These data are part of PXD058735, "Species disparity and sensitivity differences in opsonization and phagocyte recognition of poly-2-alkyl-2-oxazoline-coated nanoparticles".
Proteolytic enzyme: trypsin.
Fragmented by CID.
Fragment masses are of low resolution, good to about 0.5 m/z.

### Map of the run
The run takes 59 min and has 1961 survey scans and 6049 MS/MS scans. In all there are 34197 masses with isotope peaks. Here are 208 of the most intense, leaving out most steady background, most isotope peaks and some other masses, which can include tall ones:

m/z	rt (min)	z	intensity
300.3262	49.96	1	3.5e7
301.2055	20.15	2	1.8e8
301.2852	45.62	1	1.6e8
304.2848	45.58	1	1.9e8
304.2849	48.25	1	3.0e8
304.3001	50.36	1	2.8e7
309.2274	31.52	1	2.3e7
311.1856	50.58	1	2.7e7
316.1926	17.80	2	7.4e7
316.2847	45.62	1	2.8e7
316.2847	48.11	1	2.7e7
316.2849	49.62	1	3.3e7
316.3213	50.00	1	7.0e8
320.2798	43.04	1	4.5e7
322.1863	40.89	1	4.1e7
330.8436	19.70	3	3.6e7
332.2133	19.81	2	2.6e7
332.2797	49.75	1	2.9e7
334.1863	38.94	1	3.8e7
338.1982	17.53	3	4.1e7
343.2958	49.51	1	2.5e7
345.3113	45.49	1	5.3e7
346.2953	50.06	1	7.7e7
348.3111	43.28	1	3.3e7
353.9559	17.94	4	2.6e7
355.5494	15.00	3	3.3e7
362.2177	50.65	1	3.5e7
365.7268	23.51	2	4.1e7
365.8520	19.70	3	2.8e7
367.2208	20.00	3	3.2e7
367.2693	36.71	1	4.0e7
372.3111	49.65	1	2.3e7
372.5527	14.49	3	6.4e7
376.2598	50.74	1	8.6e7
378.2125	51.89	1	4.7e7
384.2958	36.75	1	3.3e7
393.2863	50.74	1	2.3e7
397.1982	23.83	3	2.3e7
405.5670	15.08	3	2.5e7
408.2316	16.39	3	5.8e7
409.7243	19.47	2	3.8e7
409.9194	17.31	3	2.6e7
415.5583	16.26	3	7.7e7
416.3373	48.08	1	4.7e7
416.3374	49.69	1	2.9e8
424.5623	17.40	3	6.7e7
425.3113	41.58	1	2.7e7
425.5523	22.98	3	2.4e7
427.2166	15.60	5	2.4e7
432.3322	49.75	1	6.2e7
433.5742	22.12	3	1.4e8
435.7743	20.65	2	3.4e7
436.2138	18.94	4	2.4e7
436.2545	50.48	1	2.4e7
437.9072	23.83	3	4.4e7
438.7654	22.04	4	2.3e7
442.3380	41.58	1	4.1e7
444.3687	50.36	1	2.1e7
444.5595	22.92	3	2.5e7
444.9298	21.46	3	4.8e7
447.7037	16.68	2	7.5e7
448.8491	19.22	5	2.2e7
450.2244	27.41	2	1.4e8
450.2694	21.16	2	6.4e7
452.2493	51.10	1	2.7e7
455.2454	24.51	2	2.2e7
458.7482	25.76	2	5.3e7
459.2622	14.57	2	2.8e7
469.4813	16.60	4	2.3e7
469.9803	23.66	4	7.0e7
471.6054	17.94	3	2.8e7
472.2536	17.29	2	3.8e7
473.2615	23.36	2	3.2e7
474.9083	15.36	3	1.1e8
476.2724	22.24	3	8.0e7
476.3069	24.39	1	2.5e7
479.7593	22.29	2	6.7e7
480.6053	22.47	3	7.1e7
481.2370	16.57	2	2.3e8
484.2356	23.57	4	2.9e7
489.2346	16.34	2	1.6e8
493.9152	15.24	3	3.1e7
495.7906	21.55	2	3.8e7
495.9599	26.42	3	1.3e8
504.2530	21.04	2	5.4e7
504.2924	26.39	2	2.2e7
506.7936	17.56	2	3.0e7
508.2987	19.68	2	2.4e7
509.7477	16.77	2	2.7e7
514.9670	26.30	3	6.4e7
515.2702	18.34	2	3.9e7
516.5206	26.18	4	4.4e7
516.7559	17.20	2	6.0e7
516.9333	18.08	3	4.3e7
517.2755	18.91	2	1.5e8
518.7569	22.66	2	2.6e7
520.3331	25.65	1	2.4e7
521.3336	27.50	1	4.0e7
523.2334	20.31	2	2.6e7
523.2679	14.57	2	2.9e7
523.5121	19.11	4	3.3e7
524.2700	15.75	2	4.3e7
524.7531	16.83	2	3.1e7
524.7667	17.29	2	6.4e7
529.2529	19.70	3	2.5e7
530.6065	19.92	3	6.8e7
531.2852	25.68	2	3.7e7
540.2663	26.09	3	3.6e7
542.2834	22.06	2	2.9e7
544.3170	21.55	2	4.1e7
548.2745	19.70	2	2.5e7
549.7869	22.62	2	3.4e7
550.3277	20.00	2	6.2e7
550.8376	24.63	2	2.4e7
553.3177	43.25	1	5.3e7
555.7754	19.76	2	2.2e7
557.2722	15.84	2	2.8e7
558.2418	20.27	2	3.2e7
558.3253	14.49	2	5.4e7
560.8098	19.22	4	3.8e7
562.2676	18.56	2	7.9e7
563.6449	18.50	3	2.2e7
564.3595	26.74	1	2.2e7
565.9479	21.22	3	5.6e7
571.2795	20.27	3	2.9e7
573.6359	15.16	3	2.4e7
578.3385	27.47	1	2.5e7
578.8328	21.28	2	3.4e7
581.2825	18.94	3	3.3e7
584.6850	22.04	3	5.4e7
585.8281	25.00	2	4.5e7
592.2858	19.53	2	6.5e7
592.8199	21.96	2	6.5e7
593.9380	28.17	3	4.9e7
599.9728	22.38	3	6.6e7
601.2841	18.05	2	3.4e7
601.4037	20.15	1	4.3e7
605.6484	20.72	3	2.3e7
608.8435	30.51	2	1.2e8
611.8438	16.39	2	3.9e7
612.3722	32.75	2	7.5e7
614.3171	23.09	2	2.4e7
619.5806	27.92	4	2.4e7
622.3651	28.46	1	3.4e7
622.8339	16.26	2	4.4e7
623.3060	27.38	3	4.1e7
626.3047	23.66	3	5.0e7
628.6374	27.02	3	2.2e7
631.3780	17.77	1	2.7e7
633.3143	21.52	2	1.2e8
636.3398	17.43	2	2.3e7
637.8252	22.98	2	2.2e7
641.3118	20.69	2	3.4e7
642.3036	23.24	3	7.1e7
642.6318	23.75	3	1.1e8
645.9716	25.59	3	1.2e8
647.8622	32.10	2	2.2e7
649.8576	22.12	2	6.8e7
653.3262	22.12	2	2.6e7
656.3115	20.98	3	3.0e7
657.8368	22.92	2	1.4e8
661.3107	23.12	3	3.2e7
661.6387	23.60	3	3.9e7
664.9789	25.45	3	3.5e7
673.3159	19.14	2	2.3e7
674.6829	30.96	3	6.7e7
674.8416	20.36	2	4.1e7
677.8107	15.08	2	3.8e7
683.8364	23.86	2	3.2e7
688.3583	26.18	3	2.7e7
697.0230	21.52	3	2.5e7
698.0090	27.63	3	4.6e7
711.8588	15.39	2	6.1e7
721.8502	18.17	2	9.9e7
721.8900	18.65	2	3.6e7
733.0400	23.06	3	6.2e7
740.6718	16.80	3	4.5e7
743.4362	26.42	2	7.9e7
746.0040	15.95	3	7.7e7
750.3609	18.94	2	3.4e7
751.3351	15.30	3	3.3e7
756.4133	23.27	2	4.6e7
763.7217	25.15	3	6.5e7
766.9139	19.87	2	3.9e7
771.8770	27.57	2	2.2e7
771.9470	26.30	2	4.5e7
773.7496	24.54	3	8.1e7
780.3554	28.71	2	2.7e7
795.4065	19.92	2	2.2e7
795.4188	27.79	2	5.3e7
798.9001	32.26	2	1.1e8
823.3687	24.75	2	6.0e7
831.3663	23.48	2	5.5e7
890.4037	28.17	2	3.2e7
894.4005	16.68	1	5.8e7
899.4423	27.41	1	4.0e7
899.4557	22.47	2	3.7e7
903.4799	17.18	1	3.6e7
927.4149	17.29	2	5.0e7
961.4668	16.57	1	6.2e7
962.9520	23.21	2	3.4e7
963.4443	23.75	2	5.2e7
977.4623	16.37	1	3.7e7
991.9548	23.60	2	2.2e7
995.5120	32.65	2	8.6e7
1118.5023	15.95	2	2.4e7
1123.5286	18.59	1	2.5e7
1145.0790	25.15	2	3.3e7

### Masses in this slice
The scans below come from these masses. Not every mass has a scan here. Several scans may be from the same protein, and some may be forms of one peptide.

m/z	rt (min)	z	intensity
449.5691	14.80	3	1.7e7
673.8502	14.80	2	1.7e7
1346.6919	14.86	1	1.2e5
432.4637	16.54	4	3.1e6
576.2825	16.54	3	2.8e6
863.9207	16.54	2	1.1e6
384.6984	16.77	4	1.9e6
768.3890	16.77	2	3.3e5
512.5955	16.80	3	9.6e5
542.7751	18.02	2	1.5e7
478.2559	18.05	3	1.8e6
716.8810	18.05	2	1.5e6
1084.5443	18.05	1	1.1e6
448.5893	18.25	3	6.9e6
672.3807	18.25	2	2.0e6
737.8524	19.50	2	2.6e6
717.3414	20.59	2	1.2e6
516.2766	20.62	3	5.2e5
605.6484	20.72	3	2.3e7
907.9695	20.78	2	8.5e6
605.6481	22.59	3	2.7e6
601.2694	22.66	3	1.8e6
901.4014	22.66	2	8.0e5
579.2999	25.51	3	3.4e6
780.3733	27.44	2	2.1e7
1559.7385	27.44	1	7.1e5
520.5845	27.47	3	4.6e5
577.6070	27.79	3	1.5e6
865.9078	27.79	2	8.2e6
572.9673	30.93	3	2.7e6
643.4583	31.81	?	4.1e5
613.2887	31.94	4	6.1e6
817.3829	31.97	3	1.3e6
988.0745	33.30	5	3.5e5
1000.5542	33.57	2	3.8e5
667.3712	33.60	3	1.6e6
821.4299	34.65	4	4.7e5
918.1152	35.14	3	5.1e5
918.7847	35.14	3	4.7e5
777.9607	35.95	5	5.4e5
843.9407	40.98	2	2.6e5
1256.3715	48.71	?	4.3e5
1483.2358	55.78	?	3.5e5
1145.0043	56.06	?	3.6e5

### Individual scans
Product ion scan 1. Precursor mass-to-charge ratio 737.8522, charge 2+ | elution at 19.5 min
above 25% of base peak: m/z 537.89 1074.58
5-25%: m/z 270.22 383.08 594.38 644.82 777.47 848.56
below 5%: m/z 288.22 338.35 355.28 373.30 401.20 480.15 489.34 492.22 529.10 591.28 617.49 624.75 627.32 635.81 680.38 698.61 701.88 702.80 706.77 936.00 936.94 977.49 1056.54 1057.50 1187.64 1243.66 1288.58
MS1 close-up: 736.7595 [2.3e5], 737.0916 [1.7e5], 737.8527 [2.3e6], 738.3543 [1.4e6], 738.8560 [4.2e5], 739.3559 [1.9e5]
Proposed sequence: SVTLPEAC[Carbamidomethyl]QQEGR
Reliability: high, 99%
Alternative assignments: nothing close
Protein: Apolipoprotein F (A0A4X1W7I8, Sus scrofa)
Ion assignments: 1074.58 -> y9 | 537.89 -> y9++ | 594.38 -> y10++ | 644.82 -> y11++ | 777.47 -> y6 | 270.22 -> b3-H2O | 848.56 -> y7 | 288.22 -> b3 | 1187.64 -> y10 | 977.49 -> y8 | 617.49 -> y5 | 401.20 -> b4 | 489.34 -> y4 | 635.81 -> y11-H2O++ | 698.61 -> b7 | 1243.66 -> b11 | 1056.54 -> y9-H2O

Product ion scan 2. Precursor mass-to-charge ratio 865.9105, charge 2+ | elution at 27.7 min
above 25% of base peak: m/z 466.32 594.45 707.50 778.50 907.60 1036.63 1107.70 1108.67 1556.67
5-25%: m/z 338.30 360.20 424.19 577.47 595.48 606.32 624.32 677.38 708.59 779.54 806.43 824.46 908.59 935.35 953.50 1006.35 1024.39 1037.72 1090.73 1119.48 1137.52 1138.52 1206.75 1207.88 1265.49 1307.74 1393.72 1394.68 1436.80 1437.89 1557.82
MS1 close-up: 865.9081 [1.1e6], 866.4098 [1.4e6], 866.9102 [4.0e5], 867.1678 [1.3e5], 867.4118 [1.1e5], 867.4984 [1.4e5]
Proposed sequence: FM[Oxidation]ETVAEEALQQYR
Reliability: high, 99%
Alternative assignments: nothing close
Protein: Clusterin (CLU, Q29549, Sus scrofa)
Ion assignments: 1107.70 -> y9 | 594.45 -> y4 | 1036.63 -> y8 | 907.60 -> y7 | 778.50 -> y6 | 466.32 -> y3 | 707.50 -> y5 | 1108.67 -> y9 isotope | 1556.67 -> b13 | 1206.75 -> y10 | 1137.52 -> b10 | 1436.80 -> y12 | 1037.72 -> y8 isotope | 1557.82 -> b13 isotope | 1393.72 -> b12 | 606.32 -> b5-H2O | 624.32 -> b5 | 806.43 -> b7-H2O | 338.30 -> y2 | 595.48 -> y4 isotope | 824.46 -> b7 | 908.59 -> y7 isotope | 779.54 -> y6 isotope | 424.19 -> b3 | 1024.39 -> b9 | 677.38 -> b6-H2O | 1394.68 -> b12 isotope | 708.59 -> y5 isotope | 577.47 -> y4-NH3 | 1437.89 -> y12 isotope | 1307.74 -> y11 | 1090.73 -> y9-NH3 | 953.50 -> b8 | 1138.52 -> b10 isotope | 1207.88 -> y10 isotope

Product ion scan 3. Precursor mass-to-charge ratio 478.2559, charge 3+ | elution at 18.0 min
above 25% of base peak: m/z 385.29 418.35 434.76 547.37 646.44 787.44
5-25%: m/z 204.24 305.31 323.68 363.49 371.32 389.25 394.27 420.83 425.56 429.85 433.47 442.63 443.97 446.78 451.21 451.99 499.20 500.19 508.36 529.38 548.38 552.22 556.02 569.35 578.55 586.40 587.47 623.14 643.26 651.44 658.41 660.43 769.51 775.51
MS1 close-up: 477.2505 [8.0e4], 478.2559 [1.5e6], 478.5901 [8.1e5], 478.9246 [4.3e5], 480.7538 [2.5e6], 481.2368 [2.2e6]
Proposed sequence: IKEEGTEVELTGK
Reliability: high, 99%
Alternative assignments: nothing close
Protein: Alpha-2-macroglobulin (A2M, A0A8D1JCS4, Sus scrofa)
Ion assignments: 547.37 -> y5 | 646.44 -> y6 | 418.35 -> y4 | 787.44 -> b7 | 385.29 -> b7-H2O++ | 394.27 -> b7++ | 443.97 -> b8++ | 305.31 -> y3 | 660.43 -> y12++ | 658.41 -> b6 | 323.68 -> y6++ | 508.36 -> b9++ | 529.38 -> y5-H2O or a5 | 371.32 -> b3 | 204.24 -> y2 | 556.02 -> b10-H2O++ | 587.47 -> y11-H2O++ | 775.51 -> y7 | 548.38 -> y5 isotope

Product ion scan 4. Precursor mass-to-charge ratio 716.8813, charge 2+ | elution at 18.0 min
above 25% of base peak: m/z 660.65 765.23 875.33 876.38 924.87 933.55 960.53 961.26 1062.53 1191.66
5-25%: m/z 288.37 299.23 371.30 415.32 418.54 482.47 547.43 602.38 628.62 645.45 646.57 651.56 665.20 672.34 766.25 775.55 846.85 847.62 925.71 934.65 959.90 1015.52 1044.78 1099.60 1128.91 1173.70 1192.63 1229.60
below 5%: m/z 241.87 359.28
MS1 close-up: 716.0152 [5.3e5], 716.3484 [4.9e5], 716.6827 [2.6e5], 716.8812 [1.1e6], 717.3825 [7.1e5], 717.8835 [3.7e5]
The same neutral mass as scan 3, in a different charge state and at about the same time. Shared peaks include that scan's b3, y4, y5, y6, y7 and y12++.
Proposed sequence: IKEEGTEVELTGK
Reliability: high, 99%
Alternative assignments: nothing close
Protein: Alpha-2-macroglobulin (A2M, A0A8D1JCS4, Sus scrofa)
Ion assignments: 1191.66 -> y11 | 660.65 -> y12++ | 933.55 -> y9 | 1062.53 -> y10 | 1173.70 -> y11-H2O | 1192.63 -> y11 isotope | 651.56 -> y12-H2O++ | 547.43 -> y5 | 646.57 -> y6 | 371.30 -> b3 | 288.37 -> y3-NH3 | 1229.60 -> b11 | 1015.52 -> b9 | 1044.78 -> y10-H2O | 418.54 -> y4 | 482.47 -> b4-H2O | 934.65 -> y9 isotope | 628.62 -> y6-H2O | 775.55 -> y7

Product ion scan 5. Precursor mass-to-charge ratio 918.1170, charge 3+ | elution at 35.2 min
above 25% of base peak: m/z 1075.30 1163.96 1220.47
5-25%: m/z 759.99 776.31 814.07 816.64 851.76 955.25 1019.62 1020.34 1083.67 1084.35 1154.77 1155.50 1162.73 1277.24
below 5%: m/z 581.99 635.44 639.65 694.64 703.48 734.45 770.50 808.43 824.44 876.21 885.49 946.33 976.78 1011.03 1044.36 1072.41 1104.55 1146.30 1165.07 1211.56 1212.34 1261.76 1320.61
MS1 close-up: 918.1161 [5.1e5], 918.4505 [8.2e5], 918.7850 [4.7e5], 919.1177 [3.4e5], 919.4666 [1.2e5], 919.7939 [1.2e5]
Proposed sequence: ISILC[Carbamidomethyl]QENYIIQDGEEIVC[Carbamidomethyl]KDGR
Reliability: high, 99%
Alternative assignments: nothing close
Protein: Complement factor H isoform a (A0A480TLF3, Sus scrofa)
Ion assignments: 1163.96 -> y19++ | 1220.47 -> y20++ | 1019.62 -> y17++ | 1083.67 -> y18++ | 851.76 -> y21+++ | 814.07 -> y20+++ | 955.25 -> y16++ | 776.31 -> y19+++ | 816.64 -> y14++ | 1162.73 -> y10 | 759.99 -> y13++ | 1154.77 -> y19-H2O++ | 703.48 -> y12++ | 734.45 -> y6 | 639.65 -> y11++ | 635.44 -> y5

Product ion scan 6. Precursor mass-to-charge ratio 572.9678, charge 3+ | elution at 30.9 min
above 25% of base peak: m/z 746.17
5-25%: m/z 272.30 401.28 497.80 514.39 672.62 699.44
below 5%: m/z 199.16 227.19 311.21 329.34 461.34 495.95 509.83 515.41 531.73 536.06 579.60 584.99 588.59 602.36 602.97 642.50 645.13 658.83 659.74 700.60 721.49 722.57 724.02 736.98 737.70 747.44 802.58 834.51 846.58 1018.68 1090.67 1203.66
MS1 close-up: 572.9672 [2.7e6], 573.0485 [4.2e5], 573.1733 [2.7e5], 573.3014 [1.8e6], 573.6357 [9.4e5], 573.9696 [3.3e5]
Proposed sequence: LLFWSHSFGGAIEPR
Reliability: high, 99%
Alternative assignments: nothing close
Protein: Vitronectin (VTN, P48819, Sus scrofa)
Ion assignments: 746.17 -> y13++ | 672.62 -> y12++ | 514.39 -> y4 | 497.80 -> y13+++ | 272.30 -> y2 | 699.44 -> y7 | 401.28 -> y3 | 802.58 -> y14++ | 602.36 -> b11++ | 736.98 -> y13-H2O++ | 227.19 -> b2 | 658.83 -> b12++ | 536.06 -> y10++ | 642.50 -> y6 | 199.16 -> a2 | 515.41 -> y4 isotope | 846.58 -> y8 | 1203.66 -> b11 | 700.60 -> y7 isotope

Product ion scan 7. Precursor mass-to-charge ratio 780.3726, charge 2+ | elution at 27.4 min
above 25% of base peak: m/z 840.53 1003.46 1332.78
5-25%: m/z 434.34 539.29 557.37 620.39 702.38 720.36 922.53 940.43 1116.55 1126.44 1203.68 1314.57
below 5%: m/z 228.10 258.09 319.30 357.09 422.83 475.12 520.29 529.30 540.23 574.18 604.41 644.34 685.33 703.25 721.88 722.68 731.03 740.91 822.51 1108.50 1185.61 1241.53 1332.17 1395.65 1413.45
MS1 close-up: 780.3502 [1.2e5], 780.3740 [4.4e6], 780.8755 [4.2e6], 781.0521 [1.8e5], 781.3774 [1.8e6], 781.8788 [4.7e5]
Proposed sequence: VQESLYGYWDTAK
Reliability: high, 99%
Alternative assignments: nothing close
Protein: Apolipoprotein C-II (APOC2, F6PSJ3, Sus scrofa)
Ion assignments: 1003.46 -> y8 | 840.53 -> y7 | 1332.78 -> y11 | 620.39 -> y5 | 1203.68 -> y10 | 720.36 -> b6 | 1116.55 -> y9 | 702.38 -> b6-H2O | 557.37 -> b5 | 434.34 -> y4 | 539.29 -> b5-H2O | 1126.44 -> b9 | 940.43 -> b8 | 922.53 -> b8-H2O | 1241.53 -> b10 | 721.88 -> y12-H2O++ | 1413.45 -> b12 | 357.09 -> b3 | 1108.50 -> b9-H2O | 529.30 -> a5 | 731.03 -> y12++ | 822.51 -> y7-H2O | 228.10 -> b2 | 1185.61 -> y10-H2O | 319.30 -> y3 | 1395.65 -> b12-H2O

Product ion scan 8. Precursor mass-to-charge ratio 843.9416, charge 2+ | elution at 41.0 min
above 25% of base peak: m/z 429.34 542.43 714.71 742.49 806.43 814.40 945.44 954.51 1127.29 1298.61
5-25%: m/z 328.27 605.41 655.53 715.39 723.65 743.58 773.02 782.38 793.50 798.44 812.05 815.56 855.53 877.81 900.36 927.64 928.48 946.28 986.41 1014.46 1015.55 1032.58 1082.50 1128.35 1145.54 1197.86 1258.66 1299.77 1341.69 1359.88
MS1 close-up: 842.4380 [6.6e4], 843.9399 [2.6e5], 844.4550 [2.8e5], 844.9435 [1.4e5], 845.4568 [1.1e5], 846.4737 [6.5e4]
Proposed sequence: AGIFTDQVLSLLTGDH
Reliability: high, 99%
Alternative assignments: nothing close
Protein: Apolipoprotein C-II (APOC2, F6PSJ3, Sus scrofa)
Ion assignments: 742.49 -> y7 | 542.43 -> y5 | 945.44 -> b9 | 429.34 -> y4 | 814.40 -> b8-H2O | 1298.61 -> y12 | 954.51 -> y9 | 655.53 -> y6 | 946.28 -> b9 isotope | 1032.58 -> b10 | 1197.86 -> y11 | 1258.66 -> b12 | 743.58 -> y7 isotope | 927.64 -> b9-H2O | 855.53 -> y8 | 715.39 -> b7-H2O | 605.41 -> b6 | 1299.77 -> y12 isotope | 1082.50 -> y10 | 815.56 -> b8-H2O isotope | 1341.69 -> b13-H2O | 1145.54 -> b11 | 328.27 -> y3 | 1359.88 -> b13 | 723.65 -> y13++

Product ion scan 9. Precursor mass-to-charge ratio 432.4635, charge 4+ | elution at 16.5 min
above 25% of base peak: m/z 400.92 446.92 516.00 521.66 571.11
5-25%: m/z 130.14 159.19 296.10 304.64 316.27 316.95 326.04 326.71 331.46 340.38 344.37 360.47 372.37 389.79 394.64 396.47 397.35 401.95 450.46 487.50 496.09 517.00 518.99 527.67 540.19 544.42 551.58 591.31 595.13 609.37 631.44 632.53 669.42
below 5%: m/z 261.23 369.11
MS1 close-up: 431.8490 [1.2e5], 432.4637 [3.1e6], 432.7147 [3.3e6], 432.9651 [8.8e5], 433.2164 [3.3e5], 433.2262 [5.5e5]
Proposed sequence: QIHC[Carbamidomethyl]SAGGVWSGDKPK
Reliability: high, 99%
Alternative assignments: nothing close
Protein: Complement factor H isoform a (A0A480TLF3, Sus scrofa)
Ion assignments: 516.00 -> y10++ | 446.92 -> b9-H2O++ | 397.35 -> b8-H2O++ or y12+++ | 544.42 -> y5 | 551.58 -> y11++ | 631.44 -> y6 | 316.27 -> y6++ | 159.19 -> imm. W | 487.50 -> y4 or y9++ | 344.37 -> y10+++ | 540.19 -> b10-H2O++ or b10-NH3++ | 595.13 -> y12++ | 632.53 -> y6 isotope | 609.37 -> b5-NH3 | 372.37 -> y3 | 130.14 -> y1-NH3

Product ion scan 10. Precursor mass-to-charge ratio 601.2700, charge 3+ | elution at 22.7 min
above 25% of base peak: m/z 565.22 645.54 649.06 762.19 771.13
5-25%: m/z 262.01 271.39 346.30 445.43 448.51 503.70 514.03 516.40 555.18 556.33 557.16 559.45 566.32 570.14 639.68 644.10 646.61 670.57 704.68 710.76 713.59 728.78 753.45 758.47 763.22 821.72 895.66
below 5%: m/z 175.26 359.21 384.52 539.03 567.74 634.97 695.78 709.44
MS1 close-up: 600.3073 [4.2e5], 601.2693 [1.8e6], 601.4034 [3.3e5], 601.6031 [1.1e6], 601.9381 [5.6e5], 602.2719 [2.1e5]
Proposed sequence: C[Carbamidomethyl]TDESWQHLEAVGNR
Reliability: high, 99%
Alternative assignments: nothing close
Protein: Apolipoprotein F (A0A4X1W7I8, Sus scrofa)
Ion assignments: 771.13 -> y13++ | 649.06 -> y11++ | 645.54 -> y6 | 762.19 -> y13-H2O++ | 516.40 -> y5 | 713.59 -> y12++ | 704.68 -> y12-H2O++ | 758.47 -> y7 | 821.72 -> y14++ | 448.51 -> y8++ | 895.66 -> y8 | 346.30 -> y3 | 445.43 -> y4 | 271.39 -> y2-H2O | 514.03 -> b8-H2O++ | 646.61 -> y6 isotope | 670.57 -> b11-H2O++ | 644.10 -> b10++ | 359.21 -> b3-H2O | 175.26 -> y1 | 634.97 -> b10-H2O++

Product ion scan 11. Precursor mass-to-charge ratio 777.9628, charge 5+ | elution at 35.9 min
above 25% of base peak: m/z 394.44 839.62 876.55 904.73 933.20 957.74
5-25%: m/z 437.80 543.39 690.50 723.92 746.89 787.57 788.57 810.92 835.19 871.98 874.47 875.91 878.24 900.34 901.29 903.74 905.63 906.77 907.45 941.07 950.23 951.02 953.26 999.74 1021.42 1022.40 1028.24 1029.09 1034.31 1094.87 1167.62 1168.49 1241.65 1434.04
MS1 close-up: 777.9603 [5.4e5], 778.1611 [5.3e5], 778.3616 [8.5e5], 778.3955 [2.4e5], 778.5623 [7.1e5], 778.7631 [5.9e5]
Proposed sequence: ASNIM[Oxidation]DELFQDRFFNREPFDTQFFSPFGSSHR
Reliability: fairly high, 90%
Alternative assignments: nothing close
Protein: Clusterin (CLU, Q29549, Sus scrofa)
Ion assignments: 394.44 -> y7++ | 543.39 -> y5 | 874.47 -> y8 | 1167.62 -> y28+++ | 787.57 -> y7 | 690.50 -> y6 | 437.80 -> y8++ | 1021.42 -> y9 or y17++ | 999.74 -> y24+++ | 788.57 -> y7 isotope

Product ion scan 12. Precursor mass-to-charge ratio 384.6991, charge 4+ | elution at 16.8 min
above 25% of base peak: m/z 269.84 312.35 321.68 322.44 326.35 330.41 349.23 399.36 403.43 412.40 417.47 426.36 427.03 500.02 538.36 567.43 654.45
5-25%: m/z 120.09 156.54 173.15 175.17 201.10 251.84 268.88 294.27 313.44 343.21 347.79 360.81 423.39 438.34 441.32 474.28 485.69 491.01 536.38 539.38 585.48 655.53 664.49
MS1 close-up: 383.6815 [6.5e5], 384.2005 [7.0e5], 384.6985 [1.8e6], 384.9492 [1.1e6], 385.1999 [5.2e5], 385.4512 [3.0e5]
Proposed sequence: RIEHDSLFPEHR
Reliability: high, 99%
Alternative assignments: nothing close
Protein: Ammonium transporter Rh type A (A0A8D0YNE4, Sus scrofa)
Ion assignments: 312.35 -> y2 | 538.36 -> y4 | 500.02 -> b8++ | 269.84 -> y4++ | 426.36 -> b7++ | 326.35 -> b5++ | 399.36 -> b3 | 175.17 -> y1 | 120.09 -> imm. F | 539.38 -> y4 isotope | 441.32 -> y3 | 268.88 -> b4++ | 343.21 -> y5++ | 360.81 -> b6-H2O++ | 294.27 -> y2-H2O | 491.01 -> b8-H2O++ | 536.38 -> b4

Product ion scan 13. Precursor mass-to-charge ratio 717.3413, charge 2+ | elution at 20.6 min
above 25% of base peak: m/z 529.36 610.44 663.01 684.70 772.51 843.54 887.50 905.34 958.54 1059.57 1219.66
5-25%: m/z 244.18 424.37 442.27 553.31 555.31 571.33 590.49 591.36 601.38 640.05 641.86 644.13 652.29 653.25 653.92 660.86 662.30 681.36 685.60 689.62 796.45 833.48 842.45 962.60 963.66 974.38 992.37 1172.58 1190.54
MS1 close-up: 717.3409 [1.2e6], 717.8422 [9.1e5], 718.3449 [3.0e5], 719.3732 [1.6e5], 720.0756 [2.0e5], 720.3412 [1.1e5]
Proposed sequence: ITC[Carbamidomethyl]TDAGWSPTPK
Reliability: high, 99%
Alternative assignments: nothing close
Protein: a variant or close relative of Complement factor H isoform a (A0A480TLF3, Sus scrofa)
Ion assignments: 529.36 -> y5 | 772.51 -> y7 | 905.34 -> b8 | 843.54 -> y8 | 610.44 -> y11++ | 958.54 -> y9 | 1059.57 -> y10 | 1219.66 -> y11 | 887.50 -> b8-H2O | 601.38 -> y11-H2O++ | 424.37 -> y4-H2O | 591.36 -> b5 | 1190.54 -> b11 | 662.30 -> b6 | 992.37 -> b9 | 660.86 -> y12++ | 974.38 -> b9-H2O | 442.27 -> y4 | 1172.58 -> b11-H2O | 244.18 -> y2

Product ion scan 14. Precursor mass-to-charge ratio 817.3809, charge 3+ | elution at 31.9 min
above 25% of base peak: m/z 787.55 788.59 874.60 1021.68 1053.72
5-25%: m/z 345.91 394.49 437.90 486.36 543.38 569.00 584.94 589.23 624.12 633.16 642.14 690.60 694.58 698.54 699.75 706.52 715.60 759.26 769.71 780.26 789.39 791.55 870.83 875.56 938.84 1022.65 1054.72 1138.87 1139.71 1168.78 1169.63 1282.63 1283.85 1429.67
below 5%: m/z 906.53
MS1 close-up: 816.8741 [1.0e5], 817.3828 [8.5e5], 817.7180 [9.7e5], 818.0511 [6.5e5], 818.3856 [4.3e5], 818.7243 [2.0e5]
Relative to scan 11, the neutral mass is about 1435.66 Da lighter. Shared peaks include scan 11's y5, y6, y7, y7++, y8 and y8++.
Proposed sequence: FFNREPFDTQFFSPFGSSHR
Reliability: high, 99%
Alternative assignments: nothing close
Protein: Clusterin (CLU, Q29549, Sus scrofa)
Ion assignments: 787.55 -> y7 | 874.60 -> y8 | 1021.68 -> y9 | 788.59 -> y7 isotope | 1053.72 -> b8 | 1168.78 -> y10 | 875.56 -> y8 isotope | 1022.65 -> y9 isotope | 543.38 -> y5 | 690.60 -> y6 | 715.60 -> b11++ | 694.58 -> b5 | 642.14 -> b10++ | 699.75 -> y12++ | 1054.72 -> b8 isotope | 1282.63 -> b10 | 633.16 -> b10-H2O++ | 938.84 -> b7 | 1429.67 -> b11 | 394.49 -> y7++ | 437.90 -> y8++ | 706.52 -> b11-H2O++ | 780.26 -> b12-H2O++ | 1138.87 -> b19++ | 584.94 -> y10++ | 769.71 -> y7-H2O | 1169.63 -> y10 isotope | 791.55 -> b6 | 345.91 -> y6++ | 486.36 -> y4

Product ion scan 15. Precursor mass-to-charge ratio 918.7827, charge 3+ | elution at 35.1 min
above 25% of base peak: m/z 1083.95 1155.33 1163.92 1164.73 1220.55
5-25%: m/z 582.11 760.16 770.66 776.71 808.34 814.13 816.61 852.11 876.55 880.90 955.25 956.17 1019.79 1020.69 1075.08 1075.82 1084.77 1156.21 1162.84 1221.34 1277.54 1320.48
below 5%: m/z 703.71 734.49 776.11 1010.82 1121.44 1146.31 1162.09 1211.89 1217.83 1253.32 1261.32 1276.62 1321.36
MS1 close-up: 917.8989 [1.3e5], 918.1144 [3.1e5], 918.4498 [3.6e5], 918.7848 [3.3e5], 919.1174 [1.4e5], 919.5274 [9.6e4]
Proposed sequence: ISILC[Carbamidomethyl]QENYIIQ[Deamidated]DGEEIVC[Carbamidomethyl]KDGR picked at isotope +1
Reliability: low, 50%
Alternative assignments: ISILC[Carbamidomethyl]QEN[Deamidated]YIIQDGEEIVC[Carbamidomethyl]KDGR picked at isotope +1 (very low, 20%); ISILC[Carbamidomethyl]QENYIIQDGEEIVC[Carbamidomethyl]KDGR picked at isotope +2 (very low, 15%)
A deamidated peptide is hard to tell from a heavier isotope of the unmodified one.
Protein: Complement factor H isoform a (A0A480TLF3, Sus scrofa)
Ion assignments (first sequence): 1163.92 -> y19++ | 1220.55 -> y20++ | 1083.95 -> y18++ | 1155.33 -> y19-H2O++ or y19-NH3++ | 1019.79 -> y17++ | 1075.08 -> y18-H2O++ | 955.25 -> y16++ | 814.13 -> y20+++ | 760.16 -> y13++ | 1162.84 -> y10 | 852.11 -> y21+++ | 1277.54 -> y11 | 1320.48 -> y22++ | 703.71 -> y12++ | 734.49 -> y6 | 1121.44 -> b9

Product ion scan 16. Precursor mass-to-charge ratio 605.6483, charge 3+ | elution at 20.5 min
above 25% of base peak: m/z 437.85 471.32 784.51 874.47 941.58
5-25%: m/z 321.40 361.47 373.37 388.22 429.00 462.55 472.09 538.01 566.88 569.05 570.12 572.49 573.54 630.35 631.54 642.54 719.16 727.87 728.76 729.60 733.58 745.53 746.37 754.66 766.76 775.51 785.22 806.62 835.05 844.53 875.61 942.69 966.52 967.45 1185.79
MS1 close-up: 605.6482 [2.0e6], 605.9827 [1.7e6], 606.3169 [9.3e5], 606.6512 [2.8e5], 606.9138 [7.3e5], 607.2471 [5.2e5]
Proposed sequence: AHVPPQDEPDSPALLTK
Reliability: high, 99%
Alternative assignments: nothing close
Protein: Apolipoprotein C-II (APOC2, F6PSJ3, Sus scrofa)
Ion assignments: 471.32 -> y9++ | 874.47 -> b8 | 941.58 -> y9 | 784.51 -> b15++ | 437.85 -> b8++ | 745.53 -> b7 or y14-H2O++ | 942.69 -> y9 isotope | 462.55 -> y9-H2O++ | 630.35 -> b6 | 754.66 -> y14++ | 729.60 -> y7 | 642.54 -> y6 | 844.53 -> y8 | 875.61 -> b8 isotope | 429.00 -> b8-H2O++ | 373.37 -> b7++ | 727.87 -> b14++ | 835.05 -> b16++ | 775.51 -> b15-H2O++ | 719.16 -> b14-H2O++ | 1185.79 -> y11

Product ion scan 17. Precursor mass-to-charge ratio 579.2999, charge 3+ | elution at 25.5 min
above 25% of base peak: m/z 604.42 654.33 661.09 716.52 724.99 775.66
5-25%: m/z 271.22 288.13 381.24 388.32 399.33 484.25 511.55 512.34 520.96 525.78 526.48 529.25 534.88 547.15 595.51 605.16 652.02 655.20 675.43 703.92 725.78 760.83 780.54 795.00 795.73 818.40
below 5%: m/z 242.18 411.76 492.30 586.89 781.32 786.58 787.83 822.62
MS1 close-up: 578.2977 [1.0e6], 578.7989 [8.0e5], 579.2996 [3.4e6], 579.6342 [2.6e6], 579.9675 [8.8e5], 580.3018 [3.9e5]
Proposed sequence: WTQLPQC[Carbamidomethyl]FATDKLK
Reliability: high, 99%
Alternative assignments: nothing close
Protein: Complement factor H isoform a (A0A480TLF3, Sus scrofa)
Ion assignments: 604.42 -> y5 | 724.99 -> y12++ | 661.09 -> y11++ | 775.66 -> y13++ | 512.34 -> b4-NH3 | 399.33 -> b3-NH3 | 675.43 -> y6 | 795.73 -> b13++ | 388.32 -> y3 | 595.51 -> y10-H2O++ | 288.13 -> b2 | 529.25 -> b4 | 242.18 -> y2-H2O | 822.62 -> y7 | 411.76 -> y7++

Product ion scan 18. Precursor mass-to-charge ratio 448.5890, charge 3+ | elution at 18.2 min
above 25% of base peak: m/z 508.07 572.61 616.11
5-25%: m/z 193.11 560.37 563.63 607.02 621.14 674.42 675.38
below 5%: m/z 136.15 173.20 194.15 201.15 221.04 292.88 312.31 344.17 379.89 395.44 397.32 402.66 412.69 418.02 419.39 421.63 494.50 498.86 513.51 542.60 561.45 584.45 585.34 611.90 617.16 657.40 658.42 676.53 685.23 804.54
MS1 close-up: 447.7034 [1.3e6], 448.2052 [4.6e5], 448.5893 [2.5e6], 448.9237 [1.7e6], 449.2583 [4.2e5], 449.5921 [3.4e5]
Proposed sequence: ISEPLATETVRK
Reliability: fairly high, 90%
Alternative assignments: nothing close
Protein: Alpha-2-macroglobulin (A2M, A0A8D1JCS4, Sus scrofa)
Ion assignments: 616.11 -> y11++ | 572.61 -> y10++ | 508.07 -> y9++ | 563.63 -> y10-H2O++ or y10-NH3++ | 607.02 -> y11-H2O++ | 201.15 -> b2 | 498.86 -> y9-H2O++

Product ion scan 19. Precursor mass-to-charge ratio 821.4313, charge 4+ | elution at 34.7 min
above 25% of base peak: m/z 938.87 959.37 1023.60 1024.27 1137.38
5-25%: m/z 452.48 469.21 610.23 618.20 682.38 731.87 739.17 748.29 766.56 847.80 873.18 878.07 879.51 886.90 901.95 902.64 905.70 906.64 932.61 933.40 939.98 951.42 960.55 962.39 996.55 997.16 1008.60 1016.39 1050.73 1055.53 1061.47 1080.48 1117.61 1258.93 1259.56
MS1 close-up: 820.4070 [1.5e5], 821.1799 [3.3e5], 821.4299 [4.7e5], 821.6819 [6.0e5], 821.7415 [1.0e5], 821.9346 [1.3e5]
Proposed sequence: LKNIPTVNENLENYYLEVNELEKFEVK picked at isotope +1
Reliability: low, 55%
Alternative assignments: LKNIPTVNENLEN[Deamidated]YYLEVNELEKFEVK (very low, 25%); LKNIPTVNEN[Deamidated]LENYYLEVNELEKFEVK (very low, 5%)
A deamidated peptide is hard to tell from a heavier isotope of the unmodified one.
Protein: Lumican (LUM, A0A8D1H059, Sus scrofa)
Ion assignments (first sequence): 938.87 -> y23+++ | 959.37 -> y15++ | 1137.38 -> y18++ | 1023.60 -> y16++ | 1080.48 -> y17++ | 739.17 -> y12++ | 932.61 -> y23-H2O+++ | 766.56 -> b7 | 469.21 -> b4 | 1258.93 -> y20++ | 901.95 -> y14++ | 682.38 -> y11++ | 1117.61 -> y9-H2O

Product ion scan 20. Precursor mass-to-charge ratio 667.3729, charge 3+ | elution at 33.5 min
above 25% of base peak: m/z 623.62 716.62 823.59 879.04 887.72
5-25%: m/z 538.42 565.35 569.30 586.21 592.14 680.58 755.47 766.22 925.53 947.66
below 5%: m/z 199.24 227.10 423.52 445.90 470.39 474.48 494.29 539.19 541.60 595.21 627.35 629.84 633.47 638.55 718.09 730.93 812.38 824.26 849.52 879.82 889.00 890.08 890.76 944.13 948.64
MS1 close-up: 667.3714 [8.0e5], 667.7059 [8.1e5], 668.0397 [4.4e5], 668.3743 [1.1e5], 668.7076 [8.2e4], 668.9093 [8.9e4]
Proposed sequence: LIQDVWGIKGPIDAAFTR
Reliability: high, 99%
Alternative assignments: nothing close
Protein: Vitronectin (VTN, P48819, Sus scrofa)
Ion assignments: 887.72 -> y16++ | 716.62 -> y13++ | 823.59 -> y15++ | 623.62 -> y12++ | 538.42 -> y10++ | 947.66 -> y9 | 766.22 -> y14++ | 569.30 -> b5 | 565.35 -> y5 | 592.14 -> y16+++ | 680.58 -> y6 | 925.53 -> b8 | 755.47 -> b6 | 890.76 -> y8 | 494.29 -> y4 | 423.52 -> y3 | 445.90 -> y8++ | 944.13 -> y17++ | 470.39 -> b4 | 948.64 -> y9 isotope

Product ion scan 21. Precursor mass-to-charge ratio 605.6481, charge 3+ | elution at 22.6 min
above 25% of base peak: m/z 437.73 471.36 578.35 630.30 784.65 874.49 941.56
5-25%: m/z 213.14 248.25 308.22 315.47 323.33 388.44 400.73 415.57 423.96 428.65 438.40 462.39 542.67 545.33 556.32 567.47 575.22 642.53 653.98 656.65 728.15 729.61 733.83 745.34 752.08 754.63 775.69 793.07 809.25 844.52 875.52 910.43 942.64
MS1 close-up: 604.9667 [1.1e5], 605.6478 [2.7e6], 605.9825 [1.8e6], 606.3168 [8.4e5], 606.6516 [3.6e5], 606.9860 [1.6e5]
The same precursor as scan 16, but 2 min later. Shared peaks include that scan's b14++, b15++, y6, y7, y8, y9, y9++ and y14++.
Proposed sequence: AHVPPQDEPDSPALLTK
Reliability: high, 99%
Alternative assignments: nothing close
Protein: Apolipoprotein C-II (APOC2, F6PSJ3, Sus scrofa)
Ion assignments: 471.36 -> y9++ | 941.56 -> y9 | 874.49 -> b8 | 784.65 -> b15++ | 437.73 -> b8++ | 630.30 -> b6 | 578.35 -> b11-H2O++ | 745.34 -> b7 | 728.15 -> b14++ | 875.52 -> b8 isotope | 754.63 -> y14++ | 942.64 -> y9 isotope | 844.52 -> y8 | 729.61 -> y7 | 545.33 -> y5 | 642.53 -> y6 | 308.22 -> b3 | 248.25 -> y2

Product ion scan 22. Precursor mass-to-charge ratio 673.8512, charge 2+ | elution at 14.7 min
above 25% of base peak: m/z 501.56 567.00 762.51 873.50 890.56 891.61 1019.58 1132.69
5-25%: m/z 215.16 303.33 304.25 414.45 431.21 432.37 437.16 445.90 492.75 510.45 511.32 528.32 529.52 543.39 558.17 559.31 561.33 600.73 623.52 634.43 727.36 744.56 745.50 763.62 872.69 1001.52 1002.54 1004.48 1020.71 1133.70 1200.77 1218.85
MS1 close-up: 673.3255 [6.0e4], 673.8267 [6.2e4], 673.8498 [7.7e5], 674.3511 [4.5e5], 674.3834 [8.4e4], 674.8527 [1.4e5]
Proposed sequence: TLIEQSNEERK
Reliability: high, 99%
Alternative assignments: nothing close
Protein: Clusterin (CLU, Q29549, Sus scrofa)
Ion assignments: 567.00 -> y9++ | 762.51 -> y6 | 1019.58 -> y8 | 890.56 -> y7 | 873.50 -> y7-NH3 | 501.56 -> y8-H2O++ | 1132.69 -> y9 | 891.61 -> y7 isotope | 303.33 -> y2 | 1020.71 -> y8 isotope | 432.37 -> y3 | 763.62 -> y6 isotope | 1001.52 -> y8-H2O | 623.52 -> y10++ | 215.16 -> b2 | 510.45 -> y8++ | 561.33 -> y4 | 445.90 -> y7++ | 745.50 -> y6-NH3 | 744.56 -> y6-H2O | 1200.77 -> b10 | 543.39 -> y4-H2O | 1133.70 -> y9 isotope

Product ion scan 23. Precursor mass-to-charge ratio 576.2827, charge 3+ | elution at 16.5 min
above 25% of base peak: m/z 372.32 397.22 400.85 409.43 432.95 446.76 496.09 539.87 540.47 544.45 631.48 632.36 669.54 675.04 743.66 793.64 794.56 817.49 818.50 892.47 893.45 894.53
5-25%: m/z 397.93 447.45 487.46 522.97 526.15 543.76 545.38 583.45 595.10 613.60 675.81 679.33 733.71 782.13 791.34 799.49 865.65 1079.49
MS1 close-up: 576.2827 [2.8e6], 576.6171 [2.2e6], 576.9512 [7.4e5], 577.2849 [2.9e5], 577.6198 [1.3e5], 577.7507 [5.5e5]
The same neutral mass as scan 9, at another charge and at about the same time. The peaks in common include that scan's y3, y5, y6 and y12++.
Proposed sequence: QIHC[Carbamidomethyl]SAGGVWSGDKPK
Reliability: high, 99%
Alternative assignments: nothing close
Protein: Complement factor H isoform a (A0A480TLF3, Sus scrofa)
Ion assignments: 631.48 -> y6 | 817.49 -> y7 | 743.66 -> y14++ | 544.45 -> y5 | 409.43 -> y7++ | 675.04 -> y13++ | 372.32 -> y3 | 397.22 -> y12+++ or b8-H2O++ | 496.09 -> y14+++ | 632.36 -> y6 isotope | 818.50 -> y7 isotope | 782.13 -> b15-H2O++ | 595.10 -> y12++ | 733.71 -> b14-H2O++ | 799.49 -> y7-H2O | 487.46 -> y4 or y9++ | 583.45 -> b11-H2O++ | 545.38 -> y5 isotope | 679.33 -> b6-H2O

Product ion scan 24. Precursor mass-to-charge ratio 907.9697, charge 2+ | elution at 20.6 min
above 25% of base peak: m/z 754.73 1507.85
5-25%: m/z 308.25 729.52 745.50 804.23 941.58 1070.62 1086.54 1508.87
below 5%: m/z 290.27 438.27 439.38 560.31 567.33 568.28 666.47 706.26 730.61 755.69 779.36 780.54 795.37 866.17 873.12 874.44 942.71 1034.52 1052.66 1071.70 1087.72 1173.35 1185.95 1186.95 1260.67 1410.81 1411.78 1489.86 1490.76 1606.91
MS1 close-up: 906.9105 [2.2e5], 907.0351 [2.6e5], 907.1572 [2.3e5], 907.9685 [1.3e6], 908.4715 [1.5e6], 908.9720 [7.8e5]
Same neutral mass as scan 16, at another charge and at about the same time. The peaks in common include scan 16's b8, y7, y9 and y14++.
Proposed sequence: AHVPPQDEPDSPALLTK
Reliability: high, 99%
Alternative assignments: nothing close
Protein: Apolipoprotein C-II (APOC2, F6PSJ3, Sus scrofa)
Ion assignments: 754.73 -> y14++ | 1507.85 -> y14 | 1508.87 -> y14 isotope | 804.23 -> y15++ | 729.52 -> y7 | 308.25 -> b3 | 1070.62 -> y10 | 941.58 -> y9 | 1086.54 -> b10 | 745.50 -> b7 | 706.26 -> y13++ | 874.44 -> b8 | 1410.81 -> y13 | 1087.72 -> b10 isotope | 1071.70 -> y10 isotope | 1052.66 -> y10-H2O | 942.71 -> y9 isotope | 1489.86 -> y14-H2O | 730.61 -> y7 isotope | 1411.78 -> y13 isotope | 290.27 -> b3-H2O

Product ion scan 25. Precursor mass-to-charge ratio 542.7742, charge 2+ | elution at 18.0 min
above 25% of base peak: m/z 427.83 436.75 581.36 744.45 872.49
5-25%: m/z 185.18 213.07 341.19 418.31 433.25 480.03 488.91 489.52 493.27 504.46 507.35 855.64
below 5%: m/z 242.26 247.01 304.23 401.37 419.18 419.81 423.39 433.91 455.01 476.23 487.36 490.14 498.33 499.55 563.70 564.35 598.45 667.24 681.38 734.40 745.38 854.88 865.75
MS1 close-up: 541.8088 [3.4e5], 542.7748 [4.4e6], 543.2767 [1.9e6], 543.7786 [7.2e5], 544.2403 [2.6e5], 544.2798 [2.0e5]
Proposed sequence: VIQYYNER
Reliability: high, 99%
Alternative assignments: nothing close
Protein: Apolipoprotein F (A0A4X1W2H9, Sus scrofa)
Ion assignments: 872.49 -> y6 | 744.45 -> y5 | 427.83 -> y6-H2O++ | 436.75 -> y6++ | 581.36 -> y4 | 418.31 -> y3 | 213.07 -> b2 | 341.19 -> b3 | 185.18 -> a2 | 504.46 -> b4 | 493.27 -> y7++ | 667.24 -> b5 | 745.38 -> y5 isotope | 564.35 -> y4-NH3 | 401.37 -> y3-NH3 | 304.23 -> y2 | 419.18 -> y3 isotope | 487.36 -> b4-NH3

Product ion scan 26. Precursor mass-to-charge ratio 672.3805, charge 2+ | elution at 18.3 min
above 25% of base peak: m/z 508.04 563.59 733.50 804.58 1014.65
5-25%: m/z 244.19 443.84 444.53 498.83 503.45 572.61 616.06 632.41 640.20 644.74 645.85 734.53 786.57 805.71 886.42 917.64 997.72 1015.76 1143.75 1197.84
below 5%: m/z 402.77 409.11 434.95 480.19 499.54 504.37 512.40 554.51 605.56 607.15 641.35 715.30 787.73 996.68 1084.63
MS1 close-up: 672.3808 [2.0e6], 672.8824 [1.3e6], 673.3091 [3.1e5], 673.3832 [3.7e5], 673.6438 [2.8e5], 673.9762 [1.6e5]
The same neutral mass as scan 18, at another charge and at about the same time. Shared peaks include scan 18's y9++, y10++ and y11++.
Proposed sequence: ISEPLATETVRK
Reliability: high, 99%
Alternative assignments: nothing close
Protein: Alpha-2-macroglobulin (A2M, A0A8D1JCS4, Sus scrofa)
Ion assignments: 508.04 -> y9++ | 1014.65 -> y9 | 804.58 -> y7 | 733.50 -> y6 | 563.59 -> y10-H2O++ | 616.06 -> y11++ | 632.41 -> y5 | 572.61 -> y10++ | 1015.76 -> y9 isotope | 503.45 -> y4 | 734.53 -> y6 isotope | 917.64 -> y8 | 805.71 -> y7 isotope | 1143.75 -> y10 | 1197.84 -> b11 | 786.57 -> y7-H2O | 997.72 -> y9-NH3 | 402.77 -> y7++ | 504.37 -> y4 isotope | 512.40 -> a5 | 996.68 -> y9-H2O

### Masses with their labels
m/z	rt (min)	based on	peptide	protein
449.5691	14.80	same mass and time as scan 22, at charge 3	TLIEQSNEERK	CLU
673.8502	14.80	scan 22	TLIEQSNEERK	CLU
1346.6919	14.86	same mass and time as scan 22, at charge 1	TLIEQSNEERK	CLU
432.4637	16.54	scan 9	QIHC[Carbamidomethyl]SAGGVWSGDKPK	Complement factor H isoform a (A0A480TLF3)
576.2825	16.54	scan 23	QIHC[Carbamidomethyl]SAGGVWSGDKPK	Complement factor H isoform a (A0A480TLF3)
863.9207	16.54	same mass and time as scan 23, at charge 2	QIHC[Carbamidomethyl]SAGGVWSGDKPK	Complement factor H isoform a (A0A480TLF3)
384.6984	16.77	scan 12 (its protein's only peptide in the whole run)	RIEHDSLFPEHR	Ammonium transporter Rh type A (A0A8D0YNE4) (rests on one peptide)
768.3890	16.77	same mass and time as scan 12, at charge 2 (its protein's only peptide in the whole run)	RIEHDSLFPEHR	Ammonium transporter Rh type A (A0A8D0YNE4) (rests on one peptide)
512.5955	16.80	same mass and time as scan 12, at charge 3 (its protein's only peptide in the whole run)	RIEHDSLFPEHR	Ammonium transporter Rh type A (A0A8D0YNE4) (rests on one peptide)
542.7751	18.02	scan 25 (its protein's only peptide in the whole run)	VIQYYNER	Apolipoprotein F (A0A4X1W2H9) (rests on one peptide)
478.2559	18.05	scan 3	IKEEGTEVELTGK	A2M
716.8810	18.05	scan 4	IKEEGTEVELTGK	A2M
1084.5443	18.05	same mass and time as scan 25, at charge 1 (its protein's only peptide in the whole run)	VIQYYNER	Apolipoprotein F (A0A4X1W2H9) (rests on one peptide)
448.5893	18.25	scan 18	ISEPLATETVRK	A2M
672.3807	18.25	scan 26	ISEPLATETVRK	A2M
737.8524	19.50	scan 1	SVTLPEAC[Carbamidomethyl]QQEGR	Apolipoprotein F (A0A4X1W7I8)
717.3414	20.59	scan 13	ITC[Carbamidomethyl]TDAGWSPTPK	a variant or close relative of Complement factor H isoform a (A0A480TLF3)
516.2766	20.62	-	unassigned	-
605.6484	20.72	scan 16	AHVPPQDEPDSPALLTK	APOC2
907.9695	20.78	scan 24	AHVPPQDEPDSPALLTK	APOC2
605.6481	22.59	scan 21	AHVPPQDEPDSPALLTK	APOC2
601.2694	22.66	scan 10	C[Carbamidomethyl]TDESWQHLEAVGNR	Apolipoprotein F (A0A4X1W7I8)
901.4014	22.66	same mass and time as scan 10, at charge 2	C[Carbamidomethyl]TDESWQHLEAVGNR	Apolipoprotein F (A0A4X1W7I8)
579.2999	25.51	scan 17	WTQLPQC[Carbamidomethyl]FATDKLK	Complement factor H isoform a (A0A480TLF3)
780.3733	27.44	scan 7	VQESLYGYWDTAK	APOC2
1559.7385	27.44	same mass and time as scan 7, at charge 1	VQESLYGYWDTAK	APOC2
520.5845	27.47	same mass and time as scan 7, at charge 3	VQESLYGYWDTAK	APOC2
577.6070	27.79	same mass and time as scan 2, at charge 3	FM[Oxidation]ETVAEEALQQYR	CLU
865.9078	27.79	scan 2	FM[Oxidation]ETVAEEALQQYR	CLU
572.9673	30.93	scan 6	LLFWSHSFGGAIEPR	VTN
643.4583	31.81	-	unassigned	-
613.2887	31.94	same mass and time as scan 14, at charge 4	FFNREPFDTQFFSPFGSSHR	CLU
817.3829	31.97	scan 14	FFNREPFDTQFFSPFGSSHR	CLU
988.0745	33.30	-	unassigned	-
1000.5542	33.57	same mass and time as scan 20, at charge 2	LIQDVWGIKGPIDAAFTR	VTN
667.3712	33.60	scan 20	LIQDVWGIKGPIDAAFTR	VTN
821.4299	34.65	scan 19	LKNIPTVNENLENYYLEVNELEKFEVK picked at isotope +1 (uncertain)	LUM
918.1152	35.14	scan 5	ISILC[Carbamidomethyl]QENYIIQDGEEIVC[Carbamidomethyl]KDGR	Complement factor H isoform a (A0A480TLF3)
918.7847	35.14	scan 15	ISILC[Carbamidomethyl]QENYIIQ[Deamidated]DGEEIVC[Carbamidomethyl]KDGR picked at isotope +1 (uncertain)	Complement factor H isoform a (A0A480TLF3)
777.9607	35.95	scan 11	ASNIM[Oxidation]DELFQDRFFNREPFDTQFFSPFGSSHR	CLU
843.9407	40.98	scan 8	AGIFTDQVLSLLTGDH	APOC2
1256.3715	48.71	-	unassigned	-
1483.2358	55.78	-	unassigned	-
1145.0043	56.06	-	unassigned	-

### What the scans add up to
- Scans 1 and 10: 2 peptides of Apolipoprotein F (A0A4X1W7I8, Sus scrofa). These scans cover residues 205-217 and 254-268 of its 313 residues.
- Scans 2, 11, 14 and 22: 4 peptides of Clusterin (CLU, Q29549, Sus scrofa). These scans cover residues 58-68, 183-214 and 427-440 of its 446 residues.
- Scans 3, 4, 18 and 26: 2 peptides of Alpha-2-macroglobulin (A2M, A0A8D1JCS4, Sus scrofa). These scans cover residues 374-386 and 775-786 of its 1526 residues.
- Scans 5, 9, 13, 15, 17 and 23: 4 peptides of Complement factor H isoform a (A0A480TLF3, Sus scrofa) or of its close relatives.
- Scans 6 and 20: 2 peptides of Vitronectin (VTN, P48819, Sus scrofa). These scans cover residues 172-189 and 296-310 of its 459 residues.
- Scans 7, 8, 16, 21 and 24: 3 peptides of Apolipoprotein C-II (APOC2, F6PSJ3, Sus scrofa). These scans cover residues 59-88 and 122-137 of its 137 residues.